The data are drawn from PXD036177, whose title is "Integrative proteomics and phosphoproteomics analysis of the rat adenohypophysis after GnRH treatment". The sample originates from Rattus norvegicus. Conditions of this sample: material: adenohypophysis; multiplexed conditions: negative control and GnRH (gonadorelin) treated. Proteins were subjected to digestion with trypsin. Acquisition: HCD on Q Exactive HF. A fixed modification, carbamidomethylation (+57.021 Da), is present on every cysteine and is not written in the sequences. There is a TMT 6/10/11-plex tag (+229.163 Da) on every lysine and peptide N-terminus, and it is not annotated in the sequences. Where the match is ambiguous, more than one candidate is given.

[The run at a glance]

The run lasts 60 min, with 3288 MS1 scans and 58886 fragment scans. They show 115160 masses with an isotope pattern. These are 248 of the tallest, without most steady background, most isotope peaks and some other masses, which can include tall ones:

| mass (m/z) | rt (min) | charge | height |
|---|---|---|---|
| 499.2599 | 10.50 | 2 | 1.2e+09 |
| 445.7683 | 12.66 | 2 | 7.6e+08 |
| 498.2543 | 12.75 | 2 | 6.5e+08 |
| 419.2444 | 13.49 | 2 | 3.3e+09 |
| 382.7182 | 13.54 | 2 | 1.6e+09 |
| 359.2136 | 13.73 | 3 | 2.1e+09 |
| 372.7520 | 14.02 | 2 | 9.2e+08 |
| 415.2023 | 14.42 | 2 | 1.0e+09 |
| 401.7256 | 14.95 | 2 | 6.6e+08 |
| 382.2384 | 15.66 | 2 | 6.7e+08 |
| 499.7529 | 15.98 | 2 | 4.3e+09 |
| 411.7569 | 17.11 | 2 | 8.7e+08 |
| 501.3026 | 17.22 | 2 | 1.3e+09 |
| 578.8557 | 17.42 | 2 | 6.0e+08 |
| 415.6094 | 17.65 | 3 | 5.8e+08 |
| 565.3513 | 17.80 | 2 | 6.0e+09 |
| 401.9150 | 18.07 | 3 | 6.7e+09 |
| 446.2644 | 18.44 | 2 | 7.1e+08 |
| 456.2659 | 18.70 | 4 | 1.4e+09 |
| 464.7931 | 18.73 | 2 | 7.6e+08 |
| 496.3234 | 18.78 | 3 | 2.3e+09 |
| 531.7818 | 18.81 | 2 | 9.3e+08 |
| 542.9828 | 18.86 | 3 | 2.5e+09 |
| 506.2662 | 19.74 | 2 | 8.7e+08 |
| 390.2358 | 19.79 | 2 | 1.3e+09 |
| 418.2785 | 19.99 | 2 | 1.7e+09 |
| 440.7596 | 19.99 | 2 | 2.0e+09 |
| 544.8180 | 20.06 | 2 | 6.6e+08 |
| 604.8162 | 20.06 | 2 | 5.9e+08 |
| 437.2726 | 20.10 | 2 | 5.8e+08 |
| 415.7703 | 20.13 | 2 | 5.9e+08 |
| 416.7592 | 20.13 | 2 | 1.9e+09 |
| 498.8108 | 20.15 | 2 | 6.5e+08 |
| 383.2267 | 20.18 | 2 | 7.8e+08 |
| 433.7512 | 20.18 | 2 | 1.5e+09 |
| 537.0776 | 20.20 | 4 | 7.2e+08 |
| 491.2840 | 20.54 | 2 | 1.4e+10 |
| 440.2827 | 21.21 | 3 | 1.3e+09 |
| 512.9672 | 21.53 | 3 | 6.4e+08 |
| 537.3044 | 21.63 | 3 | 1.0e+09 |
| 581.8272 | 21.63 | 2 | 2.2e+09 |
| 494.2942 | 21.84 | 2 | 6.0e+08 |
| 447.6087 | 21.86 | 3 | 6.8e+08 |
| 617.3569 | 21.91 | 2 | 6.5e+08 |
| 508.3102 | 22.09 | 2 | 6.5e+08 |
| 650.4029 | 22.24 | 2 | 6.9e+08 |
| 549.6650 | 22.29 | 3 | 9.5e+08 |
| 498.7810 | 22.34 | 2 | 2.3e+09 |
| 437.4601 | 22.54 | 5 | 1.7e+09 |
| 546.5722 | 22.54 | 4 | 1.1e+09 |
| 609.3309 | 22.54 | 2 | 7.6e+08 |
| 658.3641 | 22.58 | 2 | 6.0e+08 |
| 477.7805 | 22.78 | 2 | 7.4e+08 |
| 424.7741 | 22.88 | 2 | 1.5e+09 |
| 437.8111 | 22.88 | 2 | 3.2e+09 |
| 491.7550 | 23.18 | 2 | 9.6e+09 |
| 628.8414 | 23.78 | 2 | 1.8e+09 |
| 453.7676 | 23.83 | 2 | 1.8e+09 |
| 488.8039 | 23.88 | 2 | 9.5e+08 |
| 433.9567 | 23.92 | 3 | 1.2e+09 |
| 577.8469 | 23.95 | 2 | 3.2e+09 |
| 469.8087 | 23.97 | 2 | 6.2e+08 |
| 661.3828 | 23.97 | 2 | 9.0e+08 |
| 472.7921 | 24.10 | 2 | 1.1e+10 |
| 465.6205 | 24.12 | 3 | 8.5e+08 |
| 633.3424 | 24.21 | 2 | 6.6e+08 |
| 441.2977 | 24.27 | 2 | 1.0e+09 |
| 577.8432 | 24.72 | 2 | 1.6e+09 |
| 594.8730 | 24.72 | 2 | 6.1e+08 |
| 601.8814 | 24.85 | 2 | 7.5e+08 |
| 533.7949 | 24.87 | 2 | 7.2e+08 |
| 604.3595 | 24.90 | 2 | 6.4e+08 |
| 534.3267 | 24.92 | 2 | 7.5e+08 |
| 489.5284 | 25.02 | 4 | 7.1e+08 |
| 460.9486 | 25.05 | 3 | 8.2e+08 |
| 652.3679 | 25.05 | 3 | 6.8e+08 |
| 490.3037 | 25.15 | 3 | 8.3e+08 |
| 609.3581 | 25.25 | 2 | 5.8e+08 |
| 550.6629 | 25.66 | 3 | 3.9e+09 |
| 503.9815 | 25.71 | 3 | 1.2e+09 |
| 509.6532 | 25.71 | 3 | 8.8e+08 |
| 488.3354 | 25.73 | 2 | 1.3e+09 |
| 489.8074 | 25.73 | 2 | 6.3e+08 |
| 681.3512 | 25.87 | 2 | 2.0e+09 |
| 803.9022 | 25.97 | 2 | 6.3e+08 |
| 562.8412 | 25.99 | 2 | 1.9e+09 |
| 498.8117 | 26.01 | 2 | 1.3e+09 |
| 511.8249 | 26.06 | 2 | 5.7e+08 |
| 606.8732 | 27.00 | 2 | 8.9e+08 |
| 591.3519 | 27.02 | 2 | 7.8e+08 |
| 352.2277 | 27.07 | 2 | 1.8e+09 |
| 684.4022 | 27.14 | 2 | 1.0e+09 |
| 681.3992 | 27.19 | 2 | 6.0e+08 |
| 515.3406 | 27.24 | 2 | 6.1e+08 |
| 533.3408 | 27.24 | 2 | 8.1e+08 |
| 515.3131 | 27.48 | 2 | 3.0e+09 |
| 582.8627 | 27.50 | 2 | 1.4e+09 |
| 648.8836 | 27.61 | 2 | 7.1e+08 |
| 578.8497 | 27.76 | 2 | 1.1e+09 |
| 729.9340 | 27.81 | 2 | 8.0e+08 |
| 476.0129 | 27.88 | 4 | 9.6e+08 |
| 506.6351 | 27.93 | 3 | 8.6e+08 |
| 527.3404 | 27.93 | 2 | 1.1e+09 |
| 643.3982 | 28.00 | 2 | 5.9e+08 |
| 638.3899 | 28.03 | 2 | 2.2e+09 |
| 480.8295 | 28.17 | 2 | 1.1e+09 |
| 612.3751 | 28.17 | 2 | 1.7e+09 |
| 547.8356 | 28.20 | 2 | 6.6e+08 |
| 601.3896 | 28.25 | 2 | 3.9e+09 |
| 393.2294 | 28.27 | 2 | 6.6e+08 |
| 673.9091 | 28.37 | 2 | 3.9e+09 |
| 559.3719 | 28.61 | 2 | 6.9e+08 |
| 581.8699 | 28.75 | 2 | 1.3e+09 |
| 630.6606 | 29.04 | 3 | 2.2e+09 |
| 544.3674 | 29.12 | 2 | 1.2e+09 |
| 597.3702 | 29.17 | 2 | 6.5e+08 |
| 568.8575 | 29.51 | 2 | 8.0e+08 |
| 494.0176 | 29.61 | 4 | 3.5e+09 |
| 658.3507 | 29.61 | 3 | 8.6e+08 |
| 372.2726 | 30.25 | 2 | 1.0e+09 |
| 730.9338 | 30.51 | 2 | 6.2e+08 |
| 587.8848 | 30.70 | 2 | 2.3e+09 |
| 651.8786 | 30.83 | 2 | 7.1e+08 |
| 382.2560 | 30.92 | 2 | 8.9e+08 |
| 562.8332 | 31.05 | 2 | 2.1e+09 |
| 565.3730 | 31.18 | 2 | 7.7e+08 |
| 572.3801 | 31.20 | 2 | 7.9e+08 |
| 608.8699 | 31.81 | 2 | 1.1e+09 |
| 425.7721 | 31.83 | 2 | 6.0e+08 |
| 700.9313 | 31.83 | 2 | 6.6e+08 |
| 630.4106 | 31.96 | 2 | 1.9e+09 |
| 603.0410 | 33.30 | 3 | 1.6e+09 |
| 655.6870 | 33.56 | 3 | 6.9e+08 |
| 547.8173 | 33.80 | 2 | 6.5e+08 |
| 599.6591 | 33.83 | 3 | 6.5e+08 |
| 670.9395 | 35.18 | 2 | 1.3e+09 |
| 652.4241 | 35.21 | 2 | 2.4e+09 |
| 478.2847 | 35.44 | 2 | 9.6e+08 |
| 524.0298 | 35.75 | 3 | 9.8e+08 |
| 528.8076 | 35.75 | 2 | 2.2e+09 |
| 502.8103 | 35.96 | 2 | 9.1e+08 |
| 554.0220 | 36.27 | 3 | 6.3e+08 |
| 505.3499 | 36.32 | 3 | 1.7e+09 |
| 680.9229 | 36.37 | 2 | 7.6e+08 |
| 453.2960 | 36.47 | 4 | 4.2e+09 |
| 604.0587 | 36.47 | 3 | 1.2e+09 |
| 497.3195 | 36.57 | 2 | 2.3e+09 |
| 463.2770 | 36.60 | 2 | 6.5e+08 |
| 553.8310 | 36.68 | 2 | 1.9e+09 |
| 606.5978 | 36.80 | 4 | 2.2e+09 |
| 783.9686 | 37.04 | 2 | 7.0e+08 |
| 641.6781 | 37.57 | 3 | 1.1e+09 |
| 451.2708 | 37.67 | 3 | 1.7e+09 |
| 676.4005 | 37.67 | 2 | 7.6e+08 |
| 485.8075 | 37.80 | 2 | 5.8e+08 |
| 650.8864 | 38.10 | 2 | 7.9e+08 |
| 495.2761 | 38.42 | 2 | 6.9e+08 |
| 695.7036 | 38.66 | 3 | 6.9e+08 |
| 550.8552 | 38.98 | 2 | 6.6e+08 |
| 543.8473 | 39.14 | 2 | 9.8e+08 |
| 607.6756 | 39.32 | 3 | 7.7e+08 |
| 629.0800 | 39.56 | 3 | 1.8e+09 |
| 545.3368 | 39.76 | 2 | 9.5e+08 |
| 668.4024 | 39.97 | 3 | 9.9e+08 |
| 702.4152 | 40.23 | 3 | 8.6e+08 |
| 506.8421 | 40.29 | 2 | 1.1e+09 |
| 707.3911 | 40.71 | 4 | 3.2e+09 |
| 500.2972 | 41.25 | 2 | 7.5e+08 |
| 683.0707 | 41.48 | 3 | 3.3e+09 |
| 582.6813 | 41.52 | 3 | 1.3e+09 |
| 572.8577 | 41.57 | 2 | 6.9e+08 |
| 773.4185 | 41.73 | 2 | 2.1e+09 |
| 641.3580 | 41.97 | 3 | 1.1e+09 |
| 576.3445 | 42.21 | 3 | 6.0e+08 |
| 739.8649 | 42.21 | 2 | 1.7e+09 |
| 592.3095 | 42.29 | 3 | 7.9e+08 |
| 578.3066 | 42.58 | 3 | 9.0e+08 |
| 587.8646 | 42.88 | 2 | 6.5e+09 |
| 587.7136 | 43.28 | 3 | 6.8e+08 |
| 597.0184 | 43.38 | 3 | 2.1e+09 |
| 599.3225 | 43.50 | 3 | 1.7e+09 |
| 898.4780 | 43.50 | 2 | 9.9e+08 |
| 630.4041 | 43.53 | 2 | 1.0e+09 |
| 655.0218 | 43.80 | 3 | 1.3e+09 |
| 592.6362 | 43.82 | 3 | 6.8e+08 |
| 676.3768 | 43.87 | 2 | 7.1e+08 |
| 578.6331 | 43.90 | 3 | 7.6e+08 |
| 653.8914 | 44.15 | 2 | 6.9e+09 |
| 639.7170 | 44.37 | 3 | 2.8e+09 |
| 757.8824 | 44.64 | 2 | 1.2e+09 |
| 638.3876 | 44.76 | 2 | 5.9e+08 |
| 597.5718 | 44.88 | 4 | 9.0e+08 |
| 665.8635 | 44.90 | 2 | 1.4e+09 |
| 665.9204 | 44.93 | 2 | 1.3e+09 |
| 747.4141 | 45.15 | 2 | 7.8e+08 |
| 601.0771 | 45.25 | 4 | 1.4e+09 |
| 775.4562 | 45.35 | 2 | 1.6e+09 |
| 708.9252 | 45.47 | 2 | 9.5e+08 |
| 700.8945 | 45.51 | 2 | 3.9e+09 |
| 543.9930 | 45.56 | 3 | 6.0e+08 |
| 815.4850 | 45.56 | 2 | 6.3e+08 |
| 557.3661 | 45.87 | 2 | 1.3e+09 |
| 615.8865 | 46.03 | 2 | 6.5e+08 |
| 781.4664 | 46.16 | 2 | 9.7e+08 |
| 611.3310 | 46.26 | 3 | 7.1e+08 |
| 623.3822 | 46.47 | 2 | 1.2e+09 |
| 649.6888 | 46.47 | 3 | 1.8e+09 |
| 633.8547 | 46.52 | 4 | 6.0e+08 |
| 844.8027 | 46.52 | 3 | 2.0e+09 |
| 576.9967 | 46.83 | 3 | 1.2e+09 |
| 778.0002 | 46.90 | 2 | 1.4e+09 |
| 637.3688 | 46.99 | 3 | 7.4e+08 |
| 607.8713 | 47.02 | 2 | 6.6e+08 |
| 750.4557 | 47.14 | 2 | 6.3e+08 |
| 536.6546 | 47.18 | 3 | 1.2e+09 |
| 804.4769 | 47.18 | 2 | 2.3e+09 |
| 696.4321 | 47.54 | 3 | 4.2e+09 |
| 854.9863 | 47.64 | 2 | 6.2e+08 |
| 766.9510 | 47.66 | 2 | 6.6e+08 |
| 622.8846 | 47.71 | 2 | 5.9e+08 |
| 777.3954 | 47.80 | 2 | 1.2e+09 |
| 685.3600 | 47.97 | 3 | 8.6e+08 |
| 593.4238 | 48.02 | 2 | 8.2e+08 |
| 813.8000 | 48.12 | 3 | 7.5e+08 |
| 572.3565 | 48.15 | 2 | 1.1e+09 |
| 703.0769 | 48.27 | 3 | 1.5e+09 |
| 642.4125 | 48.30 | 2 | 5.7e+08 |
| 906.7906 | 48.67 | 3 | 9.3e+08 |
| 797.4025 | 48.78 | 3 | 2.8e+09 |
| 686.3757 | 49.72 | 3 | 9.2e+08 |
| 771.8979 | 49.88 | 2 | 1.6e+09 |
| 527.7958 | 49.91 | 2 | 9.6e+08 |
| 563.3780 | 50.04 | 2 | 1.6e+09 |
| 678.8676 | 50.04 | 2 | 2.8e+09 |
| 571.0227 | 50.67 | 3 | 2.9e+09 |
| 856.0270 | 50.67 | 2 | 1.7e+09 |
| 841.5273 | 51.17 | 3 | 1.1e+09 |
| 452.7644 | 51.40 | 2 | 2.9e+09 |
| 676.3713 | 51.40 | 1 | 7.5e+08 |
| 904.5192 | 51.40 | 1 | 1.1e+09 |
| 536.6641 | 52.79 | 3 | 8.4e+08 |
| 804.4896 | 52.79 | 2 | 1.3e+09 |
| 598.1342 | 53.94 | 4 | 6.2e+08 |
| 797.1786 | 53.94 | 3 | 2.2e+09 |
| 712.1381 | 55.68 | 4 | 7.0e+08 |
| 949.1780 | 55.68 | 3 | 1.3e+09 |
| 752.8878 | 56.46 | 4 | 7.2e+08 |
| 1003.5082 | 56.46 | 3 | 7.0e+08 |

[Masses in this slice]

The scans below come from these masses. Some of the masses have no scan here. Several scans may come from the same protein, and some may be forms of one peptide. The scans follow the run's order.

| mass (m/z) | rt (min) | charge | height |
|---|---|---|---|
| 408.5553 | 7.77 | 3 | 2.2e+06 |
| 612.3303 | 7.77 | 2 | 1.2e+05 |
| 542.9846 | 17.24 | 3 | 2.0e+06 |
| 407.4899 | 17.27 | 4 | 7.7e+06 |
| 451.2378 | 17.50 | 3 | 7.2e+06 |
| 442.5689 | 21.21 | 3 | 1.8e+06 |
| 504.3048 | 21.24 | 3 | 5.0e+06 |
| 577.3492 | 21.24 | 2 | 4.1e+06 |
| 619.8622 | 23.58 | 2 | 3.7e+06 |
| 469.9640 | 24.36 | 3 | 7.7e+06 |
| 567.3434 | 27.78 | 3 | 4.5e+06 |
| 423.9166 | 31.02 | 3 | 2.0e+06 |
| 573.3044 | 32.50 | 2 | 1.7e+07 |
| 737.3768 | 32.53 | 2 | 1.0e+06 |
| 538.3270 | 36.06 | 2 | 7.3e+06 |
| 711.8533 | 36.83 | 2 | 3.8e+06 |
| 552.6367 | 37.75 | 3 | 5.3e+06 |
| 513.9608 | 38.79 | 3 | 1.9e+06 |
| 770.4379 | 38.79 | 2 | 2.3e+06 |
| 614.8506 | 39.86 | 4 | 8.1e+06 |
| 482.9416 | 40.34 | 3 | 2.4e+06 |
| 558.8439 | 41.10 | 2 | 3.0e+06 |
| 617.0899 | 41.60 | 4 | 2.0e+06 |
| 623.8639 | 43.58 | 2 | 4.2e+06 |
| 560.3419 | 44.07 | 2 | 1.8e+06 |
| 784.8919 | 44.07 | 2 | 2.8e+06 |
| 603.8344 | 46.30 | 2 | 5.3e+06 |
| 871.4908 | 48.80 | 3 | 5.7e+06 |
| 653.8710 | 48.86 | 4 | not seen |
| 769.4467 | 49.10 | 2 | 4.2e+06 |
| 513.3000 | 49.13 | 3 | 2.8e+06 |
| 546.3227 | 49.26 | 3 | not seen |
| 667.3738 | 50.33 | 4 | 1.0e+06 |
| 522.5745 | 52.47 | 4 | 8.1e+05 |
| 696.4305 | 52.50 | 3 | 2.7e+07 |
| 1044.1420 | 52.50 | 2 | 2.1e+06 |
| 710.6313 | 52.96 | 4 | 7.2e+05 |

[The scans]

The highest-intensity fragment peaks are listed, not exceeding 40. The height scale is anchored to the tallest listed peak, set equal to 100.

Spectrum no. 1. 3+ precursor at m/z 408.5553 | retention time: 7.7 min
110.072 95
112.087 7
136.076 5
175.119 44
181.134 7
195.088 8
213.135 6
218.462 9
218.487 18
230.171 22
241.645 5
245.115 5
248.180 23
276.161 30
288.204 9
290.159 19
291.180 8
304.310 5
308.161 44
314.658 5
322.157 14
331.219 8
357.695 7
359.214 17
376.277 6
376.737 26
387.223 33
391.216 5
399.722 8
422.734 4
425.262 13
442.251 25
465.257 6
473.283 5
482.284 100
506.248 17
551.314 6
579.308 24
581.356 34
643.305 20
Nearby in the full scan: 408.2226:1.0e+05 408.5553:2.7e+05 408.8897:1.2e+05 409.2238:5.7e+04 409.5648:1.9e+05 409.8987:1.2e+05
Potential peptides:
- EM[Oxidation]HVGHLR | confident, 99%
Source protein: Arginine--tRNA ligase, cytoplasmic (Rars1, P40329)
Identified fragments: 110.072 imm(H), 112.087 imm(R-NH3), 175.119 y1, 195.088 int(GH), 213.135 y3^2+, 230.171 intact tag, 241.645 y4^2+, 288.204 y2, 291.180 y5^2+, 322.157 b3^2+, 331.219 a1, 359.214 b1, 387.223 p-CH4SO^3+, 425.262 y3, 442.251 b2-CH4SO, 465.257 y4-NH3, 482.284 y4, 506.248 b2, 579.308 b3-CH4SO, 581.356 y5, 643.305 b3

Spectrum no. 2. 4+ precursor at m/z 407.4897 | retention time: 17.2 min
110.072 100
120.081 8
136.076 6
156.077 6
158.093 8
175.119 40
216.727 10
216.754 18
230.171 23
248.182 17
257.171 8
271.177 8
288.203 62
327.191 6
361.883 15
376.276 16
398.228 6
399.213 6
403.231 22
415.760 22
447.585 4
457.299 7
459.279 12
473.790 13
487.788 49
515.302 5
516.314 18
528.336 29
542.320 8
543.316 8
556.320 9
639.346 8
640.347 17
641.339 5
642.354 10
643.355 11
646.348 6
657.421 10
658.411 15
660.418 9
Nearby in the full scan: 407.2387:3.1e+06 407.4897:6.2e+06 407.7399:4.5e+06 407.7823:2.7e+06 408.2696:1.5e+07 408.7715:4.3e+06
Potential peptides:
- KQDSGHLDLR | confident, 99%
Source protein: mRNA m(6)A methyltransferase (Mettl3, Q4V8G6)
Identified fragments: 110.072 imm(H), 158.093 y1-NH3, 175.119 y1, 230.171 intact tag, 271.177 y2-NH3, 288.203 y2, 327.191 y5^2+, 403.231 y3, 415.760 b3^2+, 459.279 b4^2+, 487.788 b5^2+, 516.314 y4, 556.320 b6^2+

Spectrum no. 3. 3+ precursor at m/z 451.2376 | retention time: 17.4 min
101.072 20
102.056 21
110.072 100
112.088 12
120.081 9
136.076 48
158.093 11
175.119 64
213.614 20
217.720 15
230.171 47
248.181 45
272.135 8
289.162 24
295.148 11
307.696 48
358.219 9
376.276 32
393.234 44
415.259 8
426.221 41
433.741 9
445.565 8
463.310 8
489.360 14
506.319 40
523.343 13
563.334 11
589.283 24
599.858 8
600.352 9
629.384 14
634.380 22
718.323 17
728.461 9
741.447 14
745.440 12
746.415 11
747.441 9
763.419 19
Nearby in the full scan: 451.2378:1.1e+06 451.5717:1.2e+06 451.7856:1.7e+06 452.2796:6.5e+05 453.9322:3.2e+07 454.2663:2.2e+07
Potential peptides:
- YLQEYHNR | confident, 99%
Source protein: Unc-79 homolog, NALCN channel complex subunit (Unc79, A0A8I5ZJJ4)
Identified fragments: 101.072 imm(Q), 102.056 imm(E), 110.072 imm(H), 112.088 imm(R-NH3), 136.076 imm(Y), 158.093 y1-NH3, 175.119 y1, 213.614 y3^2+, 230.171 intact tag, 272.135 y2-NH3, 289.162 y2, 295.148 y4^2+, 393.234 b1, 426.221 y3, 445.565 p-NH3^3+, 506.319 b2, 589.283 y4, 634.380 b3, 718.323 y5, 763.419 b4

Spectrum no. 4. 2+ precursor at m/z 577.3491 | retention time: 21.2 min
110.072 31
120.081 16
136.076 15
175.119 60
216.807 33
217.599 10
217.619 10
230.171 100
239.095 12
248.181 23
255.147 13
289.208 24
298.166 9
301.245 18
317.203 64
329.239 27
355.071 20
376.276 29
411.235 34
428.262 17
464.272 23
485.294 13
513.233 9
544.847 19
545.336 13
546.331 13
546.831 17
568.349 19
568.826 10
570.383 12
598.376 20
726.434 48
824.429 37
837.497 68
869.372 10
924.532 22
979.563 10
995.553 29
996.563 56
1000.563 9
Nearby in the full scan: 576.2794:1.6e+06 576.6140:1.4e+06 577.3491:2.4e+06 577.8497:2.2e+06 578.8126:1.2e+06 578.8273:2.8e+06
Potential peptides:
- SPALQPGVR | confident, 99%
Source protein: phosphatidate phosphatase (Lpin3, A0A8I6AUU1)
Identified fragments: 175.119 y1, 230.171 intact tag, 289.208 a1, 317.203 b1, 411.235 y4-NH3, 428.262 y4, 485.294 b3, 568.349 p-H2O^2+, 570.383 a4, 598.376 b4, 726.434 b5, 837.497 y8

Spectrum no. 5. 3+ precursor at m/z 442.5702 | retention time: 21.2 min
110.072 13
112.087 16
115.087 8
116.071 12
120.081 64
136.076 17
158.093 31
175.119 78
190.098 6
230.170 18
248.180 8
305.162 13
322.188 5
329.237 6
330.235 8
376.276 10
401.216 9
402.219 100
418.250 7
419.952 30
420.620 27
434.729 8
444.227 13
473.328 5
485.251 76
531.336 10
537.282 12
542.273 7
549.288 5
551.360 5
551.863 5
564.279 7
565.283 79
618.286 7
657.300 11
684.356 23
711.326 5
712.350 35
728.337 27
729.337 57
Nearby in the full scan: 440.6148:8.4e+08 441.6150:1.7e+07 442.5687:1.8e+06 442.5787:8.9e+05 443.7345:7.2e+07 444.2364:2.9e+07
Potential peptides:
- STIIGESM[Oxidation]SR | probable, 90%
Source protein: Arginine--tRNA ligase, cytoplasmic (Rars1, P40329)
Identified fragments: 112.087 imm(R-NH3), 158.093 y1-NH3, 175.119 y1, 230.170 intact tag, 418.250 b2, 531.336 b3, 618.286 y6-CH4SO

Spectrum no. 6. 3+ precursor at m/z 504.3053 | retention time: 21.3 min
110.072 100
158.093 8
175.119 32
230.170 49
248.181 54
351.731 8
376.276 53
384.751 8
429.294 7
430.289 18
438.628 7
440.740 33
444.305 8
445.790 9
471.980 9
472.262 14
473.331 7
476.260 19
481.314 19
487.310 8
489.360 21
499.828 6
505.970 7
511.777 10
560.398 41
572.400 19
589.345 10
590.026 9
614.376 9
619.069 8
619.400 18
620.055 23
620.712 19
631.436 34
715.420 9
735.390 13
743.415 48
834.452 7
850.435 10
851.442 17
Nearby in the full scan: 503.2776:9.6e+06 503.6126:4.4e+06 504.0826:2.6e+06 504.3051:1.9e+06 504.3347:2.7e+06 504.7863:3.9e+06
Potential peptides:
- TVPSEHAAIK | confident, 99%
Source protein: Unc-79 homolog, NALCN channel complex subunit (Unc79, A0A8I5ZJJ4)
Identified fragments: 110.072 imm(H), 230.170 intact tag, 376.276 y1, 384.751 y5^2+, 430.289 b2, 440.740 b6^2+, 476.260 b7^2+, 489.360 y2, 511.777 b8^2+, 560.398 y3, 614.376 b4, 631.436 y4, 715.420 a5, 743.415 b5

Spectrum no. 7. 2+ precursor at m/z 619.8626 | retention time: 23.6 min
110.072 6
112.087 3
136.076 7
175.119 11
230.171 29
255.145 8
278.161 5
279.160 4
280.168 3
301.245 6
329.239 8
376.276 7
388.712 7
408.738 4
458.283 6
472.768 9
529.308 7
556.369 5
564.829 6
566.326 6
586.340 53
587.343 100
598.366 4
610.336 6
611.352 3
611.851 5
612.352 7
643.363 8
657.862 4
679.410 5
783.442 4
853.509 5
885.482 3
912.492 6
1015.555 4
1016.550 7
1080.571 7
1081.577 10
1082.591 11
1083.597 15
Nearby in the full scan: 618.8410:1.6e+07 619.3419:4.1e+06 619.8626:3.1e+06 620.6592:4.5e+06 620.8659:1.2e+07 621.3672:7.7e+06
Potential peptides:
- AEQFASK | possible, 55%
Source protein: Unc-79 homolog, NALCN channel complex subunit (Unc79, A0A8I5ZJJ4), if the peptide is right
Identified fragments: 230.171 intact tag, 376.276 y1, 611.352 p-NH3^2+

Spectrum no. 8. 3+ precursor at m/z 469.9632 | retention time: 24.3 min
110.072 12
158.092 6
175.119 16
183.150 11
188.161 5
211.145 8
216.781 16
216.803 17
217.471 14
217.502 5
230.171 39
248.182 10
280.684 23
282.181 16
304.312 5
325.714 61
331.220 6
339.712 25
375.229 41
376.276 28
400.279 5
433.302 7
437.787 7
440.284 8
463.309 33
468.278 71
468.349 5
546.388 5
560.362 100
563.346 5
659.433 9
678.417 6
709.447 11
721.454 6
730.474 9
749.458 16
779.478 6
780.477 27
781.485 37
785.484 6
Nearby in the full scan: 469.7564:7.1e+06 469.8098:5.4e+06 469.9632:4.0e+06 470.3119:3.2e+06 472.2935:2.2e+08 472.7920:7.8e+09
Potential peptides:
- THPLAVPSK | confident, 99%
Source protein: Methyl-CpG binding domain protein 1 (Cfap53, F1M6S6)
Identified fragments: 110.072 imm(H), 183.150 int(PL-CO), 211.145 int(PL), 230.171 intact tag, 280.684 y3^2+, 282.181 int(PLA), 331.220 b1, 339.712 b4^2+, 375.229 b5^2+, 376.276 y1, 440.284 a2, 463.309 y2, 468.278 b2, 560.362 y3, 659.433 y4, 678.417 b4, 721.454 a5, 730.474 y5, 749.458 b5

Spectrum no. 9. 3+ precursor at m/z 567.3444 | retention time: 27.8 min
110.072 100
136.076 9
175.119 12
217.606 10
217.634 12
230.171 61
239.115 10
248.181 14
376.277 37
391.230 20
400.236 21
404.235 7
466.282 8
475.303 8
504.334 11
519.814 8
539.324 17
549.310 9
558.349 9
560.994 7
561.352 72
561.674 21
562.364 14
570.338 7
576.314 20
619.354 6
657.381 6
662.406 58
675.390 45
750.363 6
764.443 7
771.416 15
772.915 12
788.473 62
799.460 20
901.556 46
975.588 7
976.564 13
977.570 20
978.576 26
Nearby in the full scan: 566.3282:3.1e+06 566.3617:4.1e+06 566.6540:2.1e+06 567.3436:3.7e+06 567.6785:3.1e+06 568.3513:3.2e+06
Potential peptides:
- TASSVLLHTGQK | confident, 99%
Source protein: Aldo-keto reductase family 1 member A1 (Akr1a1, P51635)
Identified fragments: 110.072 imm(H), 230.171 intact tag, 239.115 int(HT), 376.277 y1, 391.230 y5-H2O^2+, 400.236 y5^2+, 504.334 y2, 519.814 b8^2+, 561.352 y3, 561.674 p-NH3^3+, 570.338 b9^2+, 576.314 b4, 657.381 b5-H2O, 662.406 y4, 675.390 b5, 788.473 b6, 799.460 y5, 901.556 b7

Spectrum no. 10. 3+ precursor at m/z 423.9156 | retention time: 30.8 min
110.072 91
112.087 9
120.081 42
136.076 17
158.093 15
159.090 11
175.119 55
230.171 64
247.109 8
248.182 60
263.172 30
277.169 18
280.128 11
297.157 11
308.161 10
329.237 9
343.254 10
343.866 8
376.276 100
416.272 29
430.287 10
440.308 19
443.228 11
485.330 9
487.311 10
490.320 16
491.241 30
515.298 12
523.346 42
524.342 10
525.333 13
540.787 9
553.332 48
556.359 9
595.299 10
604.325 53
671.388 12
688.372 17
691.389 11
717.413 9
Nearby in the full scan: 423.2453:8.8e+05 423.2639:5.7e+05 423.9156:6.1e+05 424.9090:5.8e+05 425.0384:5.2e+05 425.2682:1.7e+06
Potential peptides:
- VSHILNMAR | confident, 99%
Source protein: Protein phosphatase Slingshot homolog 3 (Ssh3, Q5XIS1)
Identified fragments: 110.072 imm(H), 112.087 imm(R-NH3), 158.093 y1-NH3, 175.119 y1, 230.171 intact tag, 277.169 b3^2+, 329.237 b1, 416.272 b2, 491.241 y4, 525.333 a3, 553.332 b3, 604.325 y5, 717.413 y6

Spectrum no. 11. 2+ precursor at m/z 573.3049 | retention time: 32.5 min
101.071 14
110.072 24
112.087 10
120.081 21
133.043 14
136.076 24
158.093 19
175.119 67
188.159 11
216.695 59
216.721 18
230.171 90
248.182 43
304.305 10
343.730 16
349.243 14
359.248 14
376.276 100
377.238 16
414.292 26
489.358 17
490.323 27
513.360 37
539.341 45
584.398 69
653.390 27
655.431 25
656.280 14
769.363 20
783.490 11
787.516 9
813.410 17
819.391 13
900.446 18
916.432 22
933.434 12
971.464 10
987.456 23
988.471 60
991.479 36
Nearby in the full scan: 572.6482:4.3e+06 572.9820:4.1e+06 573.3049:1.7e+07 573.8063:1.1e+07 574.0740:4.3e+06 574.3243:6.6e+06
Potential peptides:
- FLYCSAR | confident, 99%
Source protein: phosphatidate phosphatase (Lpin3, A0A8I6AUU1)
Identified fragments: 112.087 imm(R-NH3), 120.081 imm(F), 133.043 imm(C(cam)), 136.076 imm(Y), 158.093 y1-NH3, 175.119 y1, 230.171 intact tag, 349.243 a1, 377.238 b1, 490.323 b2, 653.390 b3, 656.280 y5, 769.363 y6, 813.410 b4, 900.446 b5

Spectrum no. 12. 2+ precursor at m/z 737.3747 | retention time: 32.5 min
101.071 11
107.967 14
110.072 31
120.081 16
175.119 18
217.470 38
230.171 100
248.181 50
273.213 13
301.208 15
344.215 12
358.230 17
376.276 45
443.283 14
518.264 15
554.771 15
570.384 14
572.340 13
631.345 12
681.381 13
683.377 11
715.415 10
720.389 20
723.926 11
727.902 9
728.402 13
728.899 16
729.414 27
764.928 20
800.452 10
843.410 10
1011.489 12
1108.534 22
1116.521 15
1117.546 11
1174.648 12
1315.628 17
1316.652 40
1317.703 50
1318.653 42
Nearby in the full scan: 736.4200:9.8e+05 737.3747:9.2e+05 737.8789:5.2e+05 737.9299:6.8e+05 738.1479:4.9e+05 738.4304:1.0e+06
Potential peptides:
- QCLCCFK | confident, 99%
Source protein: Ubiquitin carboxyl-terminal hydrolase 34 (Usp34, A0A8I5ZVK3)
Identified fragments: 101.071 imm(Q), 120.081 imm(F), 230.171 intact tag, 358.230 b1, 376.276 y1, 518.264 b2, 631.345 b3, 683.377 y3, 843.410 y4, 1116.521 y6

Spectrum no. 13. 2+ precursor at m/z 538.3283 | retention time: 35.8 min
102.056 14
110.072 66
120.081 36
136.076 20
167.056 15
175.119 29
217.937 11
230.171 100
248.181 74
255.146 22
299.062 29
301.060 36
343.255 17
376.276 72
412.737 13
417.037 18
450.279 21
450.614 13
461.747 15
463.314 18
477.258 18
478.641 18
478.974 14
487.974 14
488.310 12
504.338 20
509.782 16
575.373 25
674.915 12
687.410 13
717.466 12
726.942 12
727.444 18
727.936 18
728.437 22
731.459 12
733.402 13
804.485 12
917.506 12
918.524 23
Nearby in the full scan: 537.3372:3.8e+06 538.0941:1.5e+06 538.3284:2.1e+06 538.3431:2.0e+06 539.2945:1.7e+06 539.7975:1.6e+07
Potential peptides:
- IFTVNPR | probable, 85%
Source protein: phosphatidate phosphatase (Lpin3, A0A8I6AUU1)
Identified fragments: 120.081 imm(F), 175.119 y1, 230.171 intact tag, 255.146 y2-NH3, 343.255 b1, 733.402 y6, 804.485 b5

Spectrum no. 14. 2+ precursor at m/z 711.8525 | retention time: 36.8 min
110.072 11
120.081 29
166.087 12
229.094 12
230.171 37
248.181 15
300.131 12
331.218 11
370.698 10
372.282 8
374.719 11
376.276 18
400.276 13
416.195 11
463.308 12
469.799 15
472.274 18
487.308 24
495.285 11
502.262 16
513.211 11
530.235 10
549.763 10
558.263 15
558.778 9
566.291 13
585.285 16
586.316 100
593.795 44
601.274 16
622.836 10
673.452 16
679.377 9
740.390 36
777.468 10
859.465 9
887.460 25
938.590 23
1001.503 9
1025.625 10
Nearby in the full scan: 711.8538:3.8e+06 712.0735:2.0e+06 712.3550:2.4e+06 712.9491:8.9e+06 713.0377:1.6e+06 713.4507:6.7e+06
Potential peptides:
- NQNPGFNNAAF | confident, 99%
Source protein: GDP-Man:Man(3)GlcNAc(2)-PP-Dol alpha-1,2-mannosyltransferase (Alg11, A6IW88)
Identified fragments: 120.081 imm(F), 166.087 y1, 230.171 intact tag, 300.131 int(NNA), 416.195 int(NPGF), 472.274 b2, 530.235 int(PGFNN), 586.316 b3, 601.274 int(PGFNNA), 740.390 b5, 859.465 a6, 887.460 b6, 1001.503 b7

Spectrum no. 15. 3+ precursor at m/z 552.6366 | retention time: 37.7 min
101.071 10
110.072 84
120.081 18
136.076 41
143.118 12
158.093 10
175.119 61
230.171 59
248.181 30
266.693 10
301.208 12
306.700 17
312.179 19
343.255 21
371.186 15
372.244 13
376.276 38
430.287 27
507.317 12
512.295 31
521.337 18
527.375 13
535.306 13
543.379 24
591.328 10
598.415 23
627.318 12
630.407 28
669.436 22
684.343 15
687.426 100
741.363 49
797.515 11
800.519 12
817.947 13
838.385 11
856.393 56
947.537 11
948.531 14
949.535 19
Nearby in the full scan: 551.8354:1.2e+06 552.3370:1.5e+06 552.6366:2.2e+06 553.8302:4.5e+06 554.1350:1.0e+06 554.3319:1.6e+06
Potential peptides:
- LSLSGLDGGDSIHR | confident, 99%
Source protein: Ubiquitin carboxyl-terminal hydrolase 34 (Usp34, A0A8I5ZVK3)
Identified fragments: 110.072 imm(H), 158.093 y1-NH3, 175.119 y1, 230.171 intact tag, 312.179 y2, 343.255 b1, 371.186 y7^2+, 430.287 b2, 512.295 y4, 627.318 y5, 630.407 b4, 684.343 y6, 687.426 b5, 741.363 y7, 838.385 y8-H2O, 856.393 y8

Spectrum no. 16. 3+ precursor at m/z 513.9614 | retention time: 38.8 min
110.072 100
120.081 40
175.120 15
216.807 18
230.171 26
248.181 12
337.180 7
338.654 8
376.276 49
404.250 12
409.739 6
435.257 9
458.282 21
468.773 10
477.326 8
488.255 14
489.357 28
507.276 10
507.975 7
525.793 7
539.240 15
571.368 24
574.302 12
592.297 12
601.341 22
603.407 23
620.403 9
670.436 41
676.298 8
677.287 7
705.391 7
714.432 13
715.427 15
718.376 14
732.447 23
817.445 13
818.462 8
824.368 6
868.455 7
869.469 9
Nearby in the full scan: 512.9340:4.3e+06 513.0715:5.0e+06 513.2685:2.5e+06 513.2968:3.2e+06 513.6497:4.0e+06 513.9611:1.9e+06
Potential peptides:
- SAM[Oxidation]GISQMLK | confident, 99%
Source protein: Arginine--tRNA ligase, cytoplasmic (Rars1, P40329)
Identified fragments: 230.171 intact tag, 376.276 y1, 409.739 y5-NH3^2+, 489.357 y2, 507.276 a3, 592.297 b4, 620.403 y3, 705.391 b5, 818.462 y5-NH3

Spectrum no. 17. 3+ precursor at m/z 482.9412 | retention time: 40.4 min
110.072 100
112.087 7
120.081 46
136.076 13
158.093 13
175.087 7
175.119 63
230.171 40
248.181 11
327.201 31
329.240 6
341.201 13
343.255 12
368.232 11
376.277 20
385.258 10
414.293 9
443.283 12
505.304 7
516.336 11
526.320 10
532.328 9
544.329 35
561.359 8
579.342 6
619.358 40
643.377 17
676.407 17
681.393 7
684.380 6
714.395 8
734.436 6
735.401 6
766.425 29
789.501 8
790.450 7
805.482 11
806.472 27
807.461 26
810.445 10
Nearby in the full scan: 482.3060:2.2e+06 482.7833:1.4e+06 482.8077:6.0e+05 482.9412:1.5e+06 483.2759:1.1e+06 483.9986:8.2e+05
Potential peptides:
- VNTHFSFPLR | confident, 99%
Source protein: Ubiquitin carboxyl-terminal hydrolase 34 (Usp34, A0A8I5ZVK3)
Identified fragments: 110.072 imm(H), 112.087 imm(R-NH3), 120.081 imm(F), 158.093 y1-NH3, 175.119 y1, 230.171 intact tag, 329.240 b1, 341.201 b4^2+, 368.232 y3-NH3, 385.258 y3, 443.283 b2, 516.336 a3, 526.320 b3-H2O, 532.328 y4, 544.329 b3, 619.358 y5, 681.393 b4, 766.425 y6, 810.445 b5-H2O

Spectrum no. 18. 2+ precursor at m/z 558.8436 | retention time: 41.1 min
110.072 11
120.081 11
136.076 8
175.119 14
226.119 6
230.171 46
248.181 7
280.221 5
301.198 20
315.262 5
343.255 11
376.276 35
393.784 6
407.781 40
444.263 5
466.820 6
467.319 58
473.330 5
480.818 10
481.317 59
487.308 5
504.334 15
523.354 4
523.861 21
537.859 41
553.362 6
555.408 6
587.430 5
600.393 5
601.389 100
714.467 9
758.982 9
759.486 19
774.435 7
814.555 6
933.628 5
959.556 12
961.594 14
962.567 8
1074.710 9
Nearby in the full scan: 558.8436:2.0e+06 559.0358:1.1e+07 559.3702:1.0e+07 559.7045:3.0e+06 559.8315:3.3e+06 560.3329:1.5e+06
Potential peptides:
- LVLIGGCR | probable, 90%
Source protein: GDP-Man:Man(3)GlcNAc(2)-PP-Dol alpha-1,2-mannosyltransferase (Alg11, A6IW88)
Identified fragments: 175.119 y1, 230.171 intact tag, 315.262 a1, 343.255 b1, 555.408 b3, 774.435 y7

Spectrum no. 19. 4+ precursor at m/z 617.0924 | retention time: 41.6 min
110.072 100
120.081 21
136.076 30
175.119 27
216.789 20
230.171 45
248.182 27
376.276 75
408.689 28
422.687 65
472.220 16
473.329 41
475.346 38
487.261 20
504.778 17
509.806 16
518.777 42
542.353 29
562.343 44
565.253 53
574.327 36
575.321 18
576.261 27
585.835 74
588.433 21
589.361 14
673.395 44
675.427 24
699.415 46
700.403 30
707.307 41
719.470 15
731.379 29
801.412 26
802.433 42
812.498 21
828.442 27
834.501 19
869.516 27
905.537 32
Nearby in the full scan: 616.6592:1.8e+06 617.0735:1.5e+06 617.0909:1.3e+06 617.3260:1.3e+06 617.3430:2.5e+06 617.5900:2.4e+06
Potential peptides:
- QALMPVILQDAPSAPGHTPHR | possible, 60%
Source protein: Serine/threonine-protein kinase D2 (Prkd2, Q5XIS9), if the peptide is right
Identified fragments: 110.072 imm(H), 175.119 y1, 230.171 intact tag, 542.353 b3, 673.395 b4, 801.412 y7, 869.516 b6

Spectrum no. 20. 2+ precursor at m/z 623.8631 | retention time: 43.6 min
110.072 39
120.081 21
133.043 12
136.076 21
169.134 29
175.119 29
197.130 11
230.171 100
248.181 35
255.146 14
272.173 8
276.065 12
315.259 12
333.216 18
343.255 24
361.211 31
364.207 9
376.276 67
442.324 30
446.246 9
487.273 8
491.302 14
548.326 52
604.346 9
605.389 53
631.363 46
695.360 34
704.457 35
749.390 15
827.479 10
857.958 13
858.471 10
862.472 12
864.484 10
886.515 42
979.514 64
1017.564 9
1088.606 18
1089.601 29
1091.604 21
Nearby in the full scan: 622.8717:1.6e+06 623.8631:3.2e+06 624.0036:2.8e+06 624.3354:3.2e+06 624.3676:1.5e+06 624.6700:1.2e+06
Potential peptides:
- MPYQILPR | confident, 99%
Source protein: Integrin subunit alpha 5 (Itga5, A0A8I6A7G7)
Identified fragments: 136.076 imm(Y), 175.119 y1, 230.171 intact tag, 255.146 y2-NH3, 272.173 y2, 333.216 a1, 361.211 b1, 749.390 b4, 862.472 b5, 886.515 y7

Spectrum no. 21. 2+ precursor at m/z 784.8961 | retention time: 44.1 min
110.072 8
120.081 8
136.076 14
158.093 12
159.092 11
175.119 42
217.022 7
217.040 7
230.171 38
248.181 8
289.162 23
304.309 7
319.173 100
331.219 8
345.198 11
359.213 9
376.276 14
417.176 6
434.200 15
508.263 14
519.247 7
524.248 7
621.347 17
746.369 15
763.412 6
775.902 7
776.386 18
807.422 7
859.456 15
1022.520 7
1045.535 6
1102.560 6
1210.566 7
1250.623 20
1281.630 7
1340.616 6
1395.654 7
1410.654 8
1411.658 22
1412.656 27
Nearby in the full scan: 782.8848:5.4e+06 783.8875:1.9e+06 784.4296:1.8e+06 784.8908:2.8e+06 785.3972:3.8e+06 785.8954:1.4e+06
Potential peptides:
- ECLNLWGYER | confident, 99%
Source protein: mRNA m(6)A methyltransferase (Mettl3, Q4V8G6)
Identified fragments: 136.076 imm(Y), 158.093 y1-NH3, 159.092 imm(W), 175.119 y1, 230.171 intact tag, 331.219 a1, 359.213 b1, 519.247 b2, 524.248 y4, 746.369 b4, 776.386 p-NH3^2+, 859.456 b5, 1045.535 b6, 1102.560 b7, 1210.566 y9

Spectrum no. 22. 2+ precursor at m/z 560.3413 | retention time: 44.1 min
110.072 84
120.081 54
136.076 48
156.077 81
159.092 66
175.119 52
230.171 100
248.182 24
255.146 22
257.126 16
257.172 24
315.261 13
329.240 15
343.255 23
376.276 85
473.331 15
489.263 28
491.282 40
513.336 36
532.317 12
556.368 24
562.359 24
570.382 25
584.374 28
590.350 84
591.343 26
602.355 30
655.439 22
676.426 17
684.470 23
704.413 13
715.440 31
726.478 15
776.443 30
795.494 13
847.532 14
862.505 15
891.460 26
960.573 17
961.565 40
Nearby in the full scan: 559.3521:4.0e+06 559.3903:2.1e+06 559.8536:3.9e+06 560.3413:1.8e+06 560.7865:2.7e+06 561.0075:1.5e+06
Potential peptides:
- VDFILQR | probable, 90%
Source protein: KH and NYN domain containing (Khnyn, A0ABK0LZS8)
Identified fragments: 120.081 imm(F), 175.119 y1, 230.171 intact tag, 329.240 b1, 591.343 b3, 676.426 y5, 704.413 b4

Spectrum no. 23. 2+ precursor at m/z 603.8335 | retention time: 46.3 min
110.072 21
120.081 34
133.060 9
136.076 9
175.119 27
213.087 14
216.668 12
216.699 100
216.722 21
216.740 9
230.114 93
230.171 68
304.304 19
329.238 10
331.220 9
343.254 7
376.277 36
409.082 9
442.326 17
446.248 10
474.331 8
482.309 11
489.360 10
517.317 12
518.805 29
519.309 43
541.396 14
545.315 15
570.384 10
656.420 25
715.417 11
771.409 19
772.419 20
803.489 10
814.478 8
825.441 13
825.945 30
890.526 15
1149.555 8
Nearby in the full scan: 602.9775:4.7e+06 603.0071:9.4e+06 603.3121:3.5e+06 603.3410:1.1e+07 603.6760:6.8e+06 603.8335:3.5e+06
Potential peptides:
- VIVDFSSPN | confident, 99%
Source protein: Arginine--tRNA ligase, cytoplasmic (Rars1, P40329)
Identified fragments: 120.081 imm(F), 133.060 y1, 213.087 y2-NH3, 230.114 y2, 230.171 intact tag, 329.238 b1, 442.326 b2, 541.396 b3, 656.420 b4, 803.489 b5, 890.526 b6

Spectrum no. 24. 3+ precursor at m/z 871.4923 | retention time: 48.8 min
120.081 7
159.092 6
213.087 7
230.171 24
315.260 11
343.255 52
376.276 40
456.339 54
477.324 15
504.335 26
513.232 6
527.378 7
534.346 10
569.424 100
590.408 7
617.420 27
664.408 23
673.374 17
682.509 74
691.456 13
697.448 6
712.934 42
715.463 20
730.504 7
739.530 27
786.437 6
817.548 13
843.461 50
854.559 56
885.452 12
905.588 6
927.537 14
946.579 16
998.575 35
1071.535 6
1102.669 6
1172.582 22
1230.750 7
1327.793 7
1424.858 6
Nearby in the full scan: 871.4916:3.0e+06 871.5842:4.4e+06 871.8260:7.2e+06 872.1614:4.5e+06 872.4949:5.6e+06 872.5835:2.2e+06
Potential peptides:
- LAISTPDAPATQDGVESLLQK | probable, 95%
Source protein: mRNA m(6)A methyltransferase (Mettl3, Q4V8G6)
Identified fragments: 230.171 intact tag, 315.260 a1, 343.255 b1, 376.276 y1, 504.335 y2, 513.232 int(PATQD), 527.378 b3, 617.420 y3, 697.448 b5-H2O, 715.463 b5, 730.504 y4, 843.461 y14^2+, 927.537 b7, 946.579 y6, 998.575 b8, 1102.669 y8

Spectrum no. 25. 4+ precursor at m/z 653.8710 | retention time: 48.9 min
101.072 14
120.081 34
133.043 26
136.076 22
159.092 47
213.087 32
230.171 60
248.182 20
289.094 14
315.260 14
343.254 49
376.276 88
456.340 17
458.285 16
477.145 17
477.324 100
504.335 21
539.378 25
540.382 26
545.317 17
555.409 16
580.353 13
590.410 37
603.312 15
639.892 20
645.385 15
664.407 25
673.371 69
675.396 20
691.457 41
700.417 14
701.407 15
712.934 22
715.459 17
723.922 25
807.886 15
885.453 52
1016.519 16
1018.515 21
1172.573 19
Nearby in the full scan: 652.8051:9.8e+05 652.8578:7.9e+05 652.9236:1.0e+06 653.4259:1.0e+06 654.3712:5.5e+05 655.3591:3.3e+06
Same neutral mass as scan 24, at another charge and at about the same time. The peaks in common include that scan's b1, b5, y1 and y2.
Potential peptides:
- LAISTPDAPATQDGVESLLQK | probable, 85%
Source protein: mRNA m(6)A methyltransferase (Mettl3, Q4V8G6)
Identified fragments: 101.072 imm(Q), 230.171 intact tag, 315.260 a1, 343.254 b1, 376.276 y1, 504.335 y2, 715.459 b5

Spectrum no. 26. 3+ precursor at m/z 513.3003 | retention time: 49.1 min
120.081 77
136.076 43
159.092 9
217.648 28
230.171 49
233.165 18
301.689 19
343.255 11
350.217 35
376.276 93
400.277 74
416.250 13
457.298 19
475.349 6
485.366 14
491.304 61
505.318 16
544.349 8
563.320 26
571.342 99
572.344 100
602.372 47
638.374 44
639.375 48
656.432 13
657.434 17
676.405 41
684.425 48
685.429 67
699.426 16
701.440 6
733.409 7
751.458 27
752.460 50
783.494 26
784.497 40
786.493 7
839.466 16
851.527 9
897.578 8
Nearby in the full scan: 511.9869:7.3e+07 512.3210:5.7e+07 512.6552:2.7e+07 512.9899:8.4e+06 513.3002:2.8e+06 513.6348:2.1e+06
Potential peptides:
- WFLYPPEK | confident, 99%
Source protein: JmjC domain-containing protein 8 (Jmjd8, Q6AY40)
Identified fragments: 120.081 imm(F), 136.076 imm(Y), 159.092 imm(W), 230.171 intact tag, 301.689 y3^2+, 350.217 y4^2+, 376.276 y1, 416.250 b1, 505.318 y2, 563.320 b2, 602.372 y3, 676.405 b3, 699.426 y4, 839.466 b4
Likely also present: LNNLVLFDK, charge 3, m/z 511.99; its peaks: 457.298 b2, 491.304 y2, 571.342 b3, 638.374 y3, 684.425 b4, 751.458 y4, 783.494 b5

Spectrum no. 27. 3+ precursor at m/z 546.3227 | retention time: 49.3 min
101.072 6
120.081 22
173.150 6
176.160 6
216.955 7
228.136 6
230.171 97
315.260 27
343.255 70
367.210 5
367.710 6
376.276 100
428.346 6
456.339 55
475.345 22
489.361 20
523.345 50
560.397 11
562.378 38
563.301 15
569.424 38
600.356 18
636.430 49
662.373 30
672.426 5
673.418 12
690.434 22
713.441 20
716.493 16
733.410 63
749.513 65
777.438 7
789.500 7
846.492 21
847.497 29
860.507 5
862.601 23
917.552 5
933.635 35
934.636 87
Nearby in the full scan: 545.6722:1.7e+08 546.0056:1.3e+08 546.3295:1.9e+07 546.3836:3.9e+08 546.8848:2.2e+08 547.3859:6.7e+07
Potential peptides:
- LQELFGCAIK | confident, 99%
Source protein: Arginine--tRNA ligase, cytoplasmic (Rars1, P40329)
Identified fragments: 101.072 imm(Q), 120.081 imm(F), 230.171 intact tag, 315.260 a1, 343.255 b1, 376.276 y1, 489.361 y2, 560.397 y3, 600.356 b3, 713.441 b4, 860.507 b5

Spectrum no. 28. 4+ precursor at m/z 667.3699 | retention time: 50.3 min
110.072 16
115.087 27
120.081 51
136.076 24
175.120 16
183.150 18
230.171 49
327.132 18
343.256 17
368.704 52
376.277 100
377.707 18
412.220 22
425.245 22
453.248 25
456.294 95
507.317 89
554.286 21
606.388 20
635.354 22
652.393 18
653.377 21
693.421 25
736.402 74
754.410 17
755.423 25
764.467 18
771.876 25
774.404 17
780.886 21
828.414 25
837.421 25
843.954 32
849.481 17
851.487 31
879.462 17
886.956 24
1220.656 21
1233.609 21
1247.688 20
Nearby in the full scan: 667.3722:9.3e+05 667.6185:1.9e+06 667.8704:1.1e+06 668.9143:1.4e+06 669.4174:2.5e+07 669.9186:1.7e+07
Potential peptides:
- FQEYIDAHPETIVLDPLPAIR | possible, 55%
Source protein: Inositol-tetrakisphosphate 1-kinase (Itpk1, A0A0G2K7L4), if the peptide is right
Identified fragments: 110.072 imm(H), 120.081 imm(F), 136.076 imm(Y), 175.120 y1, 230.171 intact tag, 456.294 y4, 771.876 b11-H2O^2+, 780.886 b11^2+, 828.414 b12-H2O^2+, 837.421 b12^2+, 886.956 b13^2+, 1233.609 b8

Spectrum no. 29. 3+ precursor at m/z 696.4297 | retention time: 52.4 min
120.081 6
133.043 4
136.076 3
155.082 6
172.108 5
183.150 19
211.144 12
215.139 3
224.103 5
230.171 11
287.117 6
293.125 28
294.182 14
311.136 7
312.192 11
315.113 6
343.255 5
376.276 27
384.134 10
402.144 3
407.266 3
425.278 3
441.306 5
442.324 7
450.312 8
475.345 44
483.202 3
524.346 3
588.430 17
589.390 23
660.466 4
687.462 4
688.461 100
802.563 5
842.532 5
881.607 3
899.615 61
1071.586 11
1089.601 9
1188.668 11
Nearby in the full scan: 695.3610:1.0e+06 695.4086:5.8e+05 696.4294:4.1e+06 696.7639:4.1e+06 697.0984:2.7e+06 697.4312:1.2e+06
Potential peptides:
- IVFVPGCSVPLTIVK | confident, 99%
Source protein: Arginine--tRNA ligase, cytoplasmic (Rars1, P40329)
Identified fragments: 120.081 imm(F), 133.043 imm(C(cam)), 155.082 int(PG), 183.150 int(PL-CO), 211.144 int(PL), 215.139 int(LT), 230.171 intact tag, 294.182 int(PLT-H2O), 312.192 int(PLT), 315.113 int(PGC), 343.255 b1, 376.276 y1, 402.144 int(PGCS), 425.278 int(PLTI), 441.306 y6-H2O^2+, 442.324 b2, 450.312 y6^2+, 475.345 y2, 524.346 int(PLTIV), 588.430 y3, 589.390 b3, 660.466 a4, 688.461 b4, 802.563 y5, 842.532 b6, 881.607 y6-H2O, 899.615 y6, 1071.586 b8-H2O, 1089.601 b8, 1188.668 b9

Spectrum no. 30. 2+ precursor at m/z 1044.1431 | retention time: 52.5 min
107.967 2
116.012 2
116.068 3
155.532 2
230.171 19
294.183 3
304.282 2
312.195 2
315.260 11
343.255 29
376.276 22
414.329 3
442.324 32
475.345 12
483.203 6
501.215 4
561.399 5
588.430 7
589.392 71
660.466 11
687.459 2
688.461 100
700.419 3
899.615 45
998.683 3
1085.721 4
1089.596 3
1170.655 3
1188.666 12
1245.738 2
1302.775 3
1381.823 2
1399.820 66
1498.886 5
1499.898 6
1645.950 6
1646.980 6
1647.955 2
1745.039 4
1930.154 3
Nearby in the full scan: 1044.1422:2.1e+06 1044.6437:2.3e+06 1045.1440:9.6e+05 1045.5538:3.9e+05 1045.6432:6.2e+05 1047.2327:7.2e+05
The same neutral mass as scan 29, at another charge and at about the same time. Recurring here: that scan's b3, b4, b8, b9, y1, y2, y3 and y6.
Potential peptides:
- IVFVPGCSVPLTIVK | confident, 99%
Source protein: Arginine--tRNA ligase, cytoplasmic (Rars1, P40329)
Identified fragments: 230.171 intact tag, 294.183 int(PLT-H2O), 312.195 int(PLT), 315.260 a1, 343.255 b1, 376.276 y1, 414.329 a2, 442.324 b2, 475.345 y2, 501.215 int(PGCSV), 561.399 a3, 588.430 y3, 589.392 b3, 660.466 a4, 688.461 b4, 700.419 y11^2+, 899.615 y6, 998.683 y7, 1085.721 y8, 1089.596 b8, 1170.655 b9-H2O, 1188.666 b9, 1245.738 y9, 1302.775 y10, 1381.823 y11-H2O, 1399.820 y11, 1498.886 y12, 1499.898 y12 M+1, 1645.950 y13, 1745.039 y14

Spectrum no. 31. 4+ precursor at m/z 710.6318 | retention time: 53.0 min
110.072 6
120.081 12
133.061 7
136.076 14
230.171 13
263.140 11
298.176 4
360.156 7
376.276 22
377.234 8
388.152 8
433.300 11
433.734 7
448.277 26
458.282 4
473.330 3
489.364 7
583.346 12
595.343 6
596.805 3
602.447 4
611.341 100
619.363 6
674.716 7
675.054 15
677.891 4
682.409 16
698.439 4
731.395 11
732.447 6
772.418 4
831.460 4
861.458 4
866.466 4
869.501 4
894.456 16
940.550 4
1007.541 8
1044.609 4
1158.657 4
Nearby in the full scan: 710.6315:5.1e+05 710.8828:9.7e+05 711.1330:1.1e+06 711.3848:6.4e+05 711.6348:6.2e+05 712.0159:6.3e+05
Potential peptides:
- LN[Deamidated]HVGDWGTQFGMLIAHLQDK | probable, 90%
Source protein: Arginine--tRNA ligase, cytoplasmic (Rars1, P40329)
Identified fragments: 110.072 imm(H), 120.081 imm(F), 230.171 intact tag, 298.176 b3^2+, 376.276 y1, 433.734 b6^2+, 458.282 b2, 595.343 b3, 596.805 b9-H2O^2+, 619.363 y3, 677.891 y10^2+, 732.447 y4, 866.466 b6, 869.501 y5, 940.550 y6

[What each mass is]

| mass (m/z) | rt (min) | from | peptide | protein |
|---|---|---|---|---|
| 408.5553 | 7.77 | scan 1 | EM[Oxidation]HVGHLR | Rars1 |
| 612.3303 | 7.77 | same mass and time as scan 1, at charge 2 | EM[Oxidation]HVGHLR | Rars1 |
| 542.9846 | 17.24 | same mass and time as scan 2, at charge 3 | KQDSGHLDLR | Mettl3 |
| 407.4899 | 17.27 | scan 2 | KQDSGHLDLR | Mettl3 |
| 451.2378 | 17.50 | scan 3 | YLQEYHNR | Unc79 |
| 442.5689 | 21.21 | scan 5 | STIIGESM[Oxidation]SR | Rars1 |
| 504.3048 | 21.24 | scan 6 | TVPSEHAAIK | Unc79 |
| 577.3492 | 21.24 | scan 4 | SPALQPGVR | Lpin3 |
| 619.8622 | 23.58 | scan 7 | AEQFASK (uncertain) | Unc79, if the peptide is right |
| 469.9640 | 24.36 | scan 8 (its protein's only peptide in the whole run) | THPLAVPSK | Cfap53 (rests on one peptide) |
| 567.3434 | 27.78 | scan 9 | TASSVLLHTGQK | Akr1a1 |
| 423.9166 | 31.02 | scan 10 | VSHILNMAR | Ssh3 |
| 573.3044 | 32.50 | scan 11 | FLYCSAR | Lpin3 |
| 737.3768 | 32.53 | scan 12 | QCLCCFK | Usp34 |
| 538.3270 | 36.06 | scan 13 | IFTVNPR | Lpin3 |
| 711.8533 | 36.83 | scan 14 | NQNPGFNNAAF | Alg11 |
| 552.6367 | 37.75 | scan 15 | LSLSGLDGGDSIHR | Usp34 |
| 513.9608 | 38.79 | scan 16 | SAM[Oxidation]GISQMLK | Rars1 |
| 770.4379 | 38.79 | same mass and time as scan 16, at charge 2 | SAM[Oxidation]GISQMLK | Rars1 |
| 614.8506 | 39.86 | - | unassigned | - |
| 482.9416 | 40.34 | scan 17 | VNTHFSFPLR | Usp34 |
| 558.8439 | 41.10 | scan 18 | LVLIGGCR | Alg11 |
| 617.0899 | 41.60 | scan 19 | QALMPVILQDAPSAPGHTPHR (uncertain) | Prkd2, if the peptide is right |
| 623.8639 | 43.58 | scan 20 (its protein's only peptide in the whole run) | MPYQILPR | Itga5 (rests on one peptide) |
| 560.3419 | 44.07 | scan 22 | VDFILQR | Khnyn |
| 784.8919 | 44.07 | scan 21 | ECLNLWGYER | Mettl3 |
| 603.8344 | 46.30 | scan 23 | VIVDFSSPN | Rars1 |
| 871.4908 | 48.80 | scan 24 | LAISTPDAPATQDGVESLLQK | Mettl3 |
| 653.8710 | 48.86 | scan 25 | LAISTPDAPATQDGVESLLQK | Mettl3 |
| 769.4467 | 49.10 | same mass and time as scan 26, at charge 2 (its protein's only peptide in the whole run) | WFLYPPEK | Jmjd8 (rests on one peptide) |
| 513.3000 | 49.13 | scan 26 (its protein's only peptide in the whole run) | WFLYPPEK | Jmjd8 (rests on one peptide) |
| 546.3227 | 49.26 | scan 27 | LQELFGCAIK | Rars1 |
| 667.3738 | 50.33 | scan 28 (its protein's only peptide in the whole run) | FQEYIDAHPETIVLDPLPAIR (uncertain) | Itpk1, if the peptide is right (rests on one peptide) |
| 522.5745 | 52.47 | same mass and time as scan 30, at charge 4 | IVFVPGCSVPLTIVK | Rars1 |
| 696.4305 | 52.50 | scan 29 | IVFVPGCSVPLTIVK | Rars1 |
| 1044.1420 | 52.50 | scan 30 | IVFVPGCSVPLTIVK | Rars1 |
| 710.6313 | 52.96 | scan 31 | LN[Deamidated]HVGDWGTQFGMLIAHLQDK | Rars1 |

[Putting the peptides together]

- Scans 1, 5, 16, 23, 27, 29, 30 and 31: 7 peptides of Arginine--tRNA ligase, cytoplasmic (Rars1, P40329). These scans cover residues 80-89, 117-126, 194-202, 206-223, 235-255 and 363-377 of its 660 residues.
- Scans 2, 21, 24 and 25: 3 peptides of mRNA m(6)A methyltransferase (Mettl3, Q4V8G6). These scans cover residues 27-36, 102-122 and 442-451 of its 580 residues.
- Scans 3 and 6: 2 peptides of Unc-79 homolog, NALCN channel complex subunit (Unc79, A0A8I5ZJJ4). These scans cover residues 14-21 and 928-937 of its 2702 residues. Scan 7 may belong here too.
- Scans 4, 11 and 13: 3 peptides of phosphatidate phosphatase (Lpin3, A0A8I6AUU1). These scans cover residues 286-294, 688-694 and 787-793 of its 854 residues.
- Scans 12, 15 and 17: 3 peptides of Ubiquitin carboxyl-terminal hydrolase 34 (Usp34, A0A8I5ZVK3). These scans cover residues 45-51, 1721-1734 and 2144-2153 of its 3583 residues.
- Scans 14 and 18: 2 peptides of GDP-Man:Man(3)GlcNAc(2)-PP-Dol alpha-1,2-mannosyltransferase (Alg11, A6IW88). These scans cover residues 212-222 and 339-346 of its 492 residues.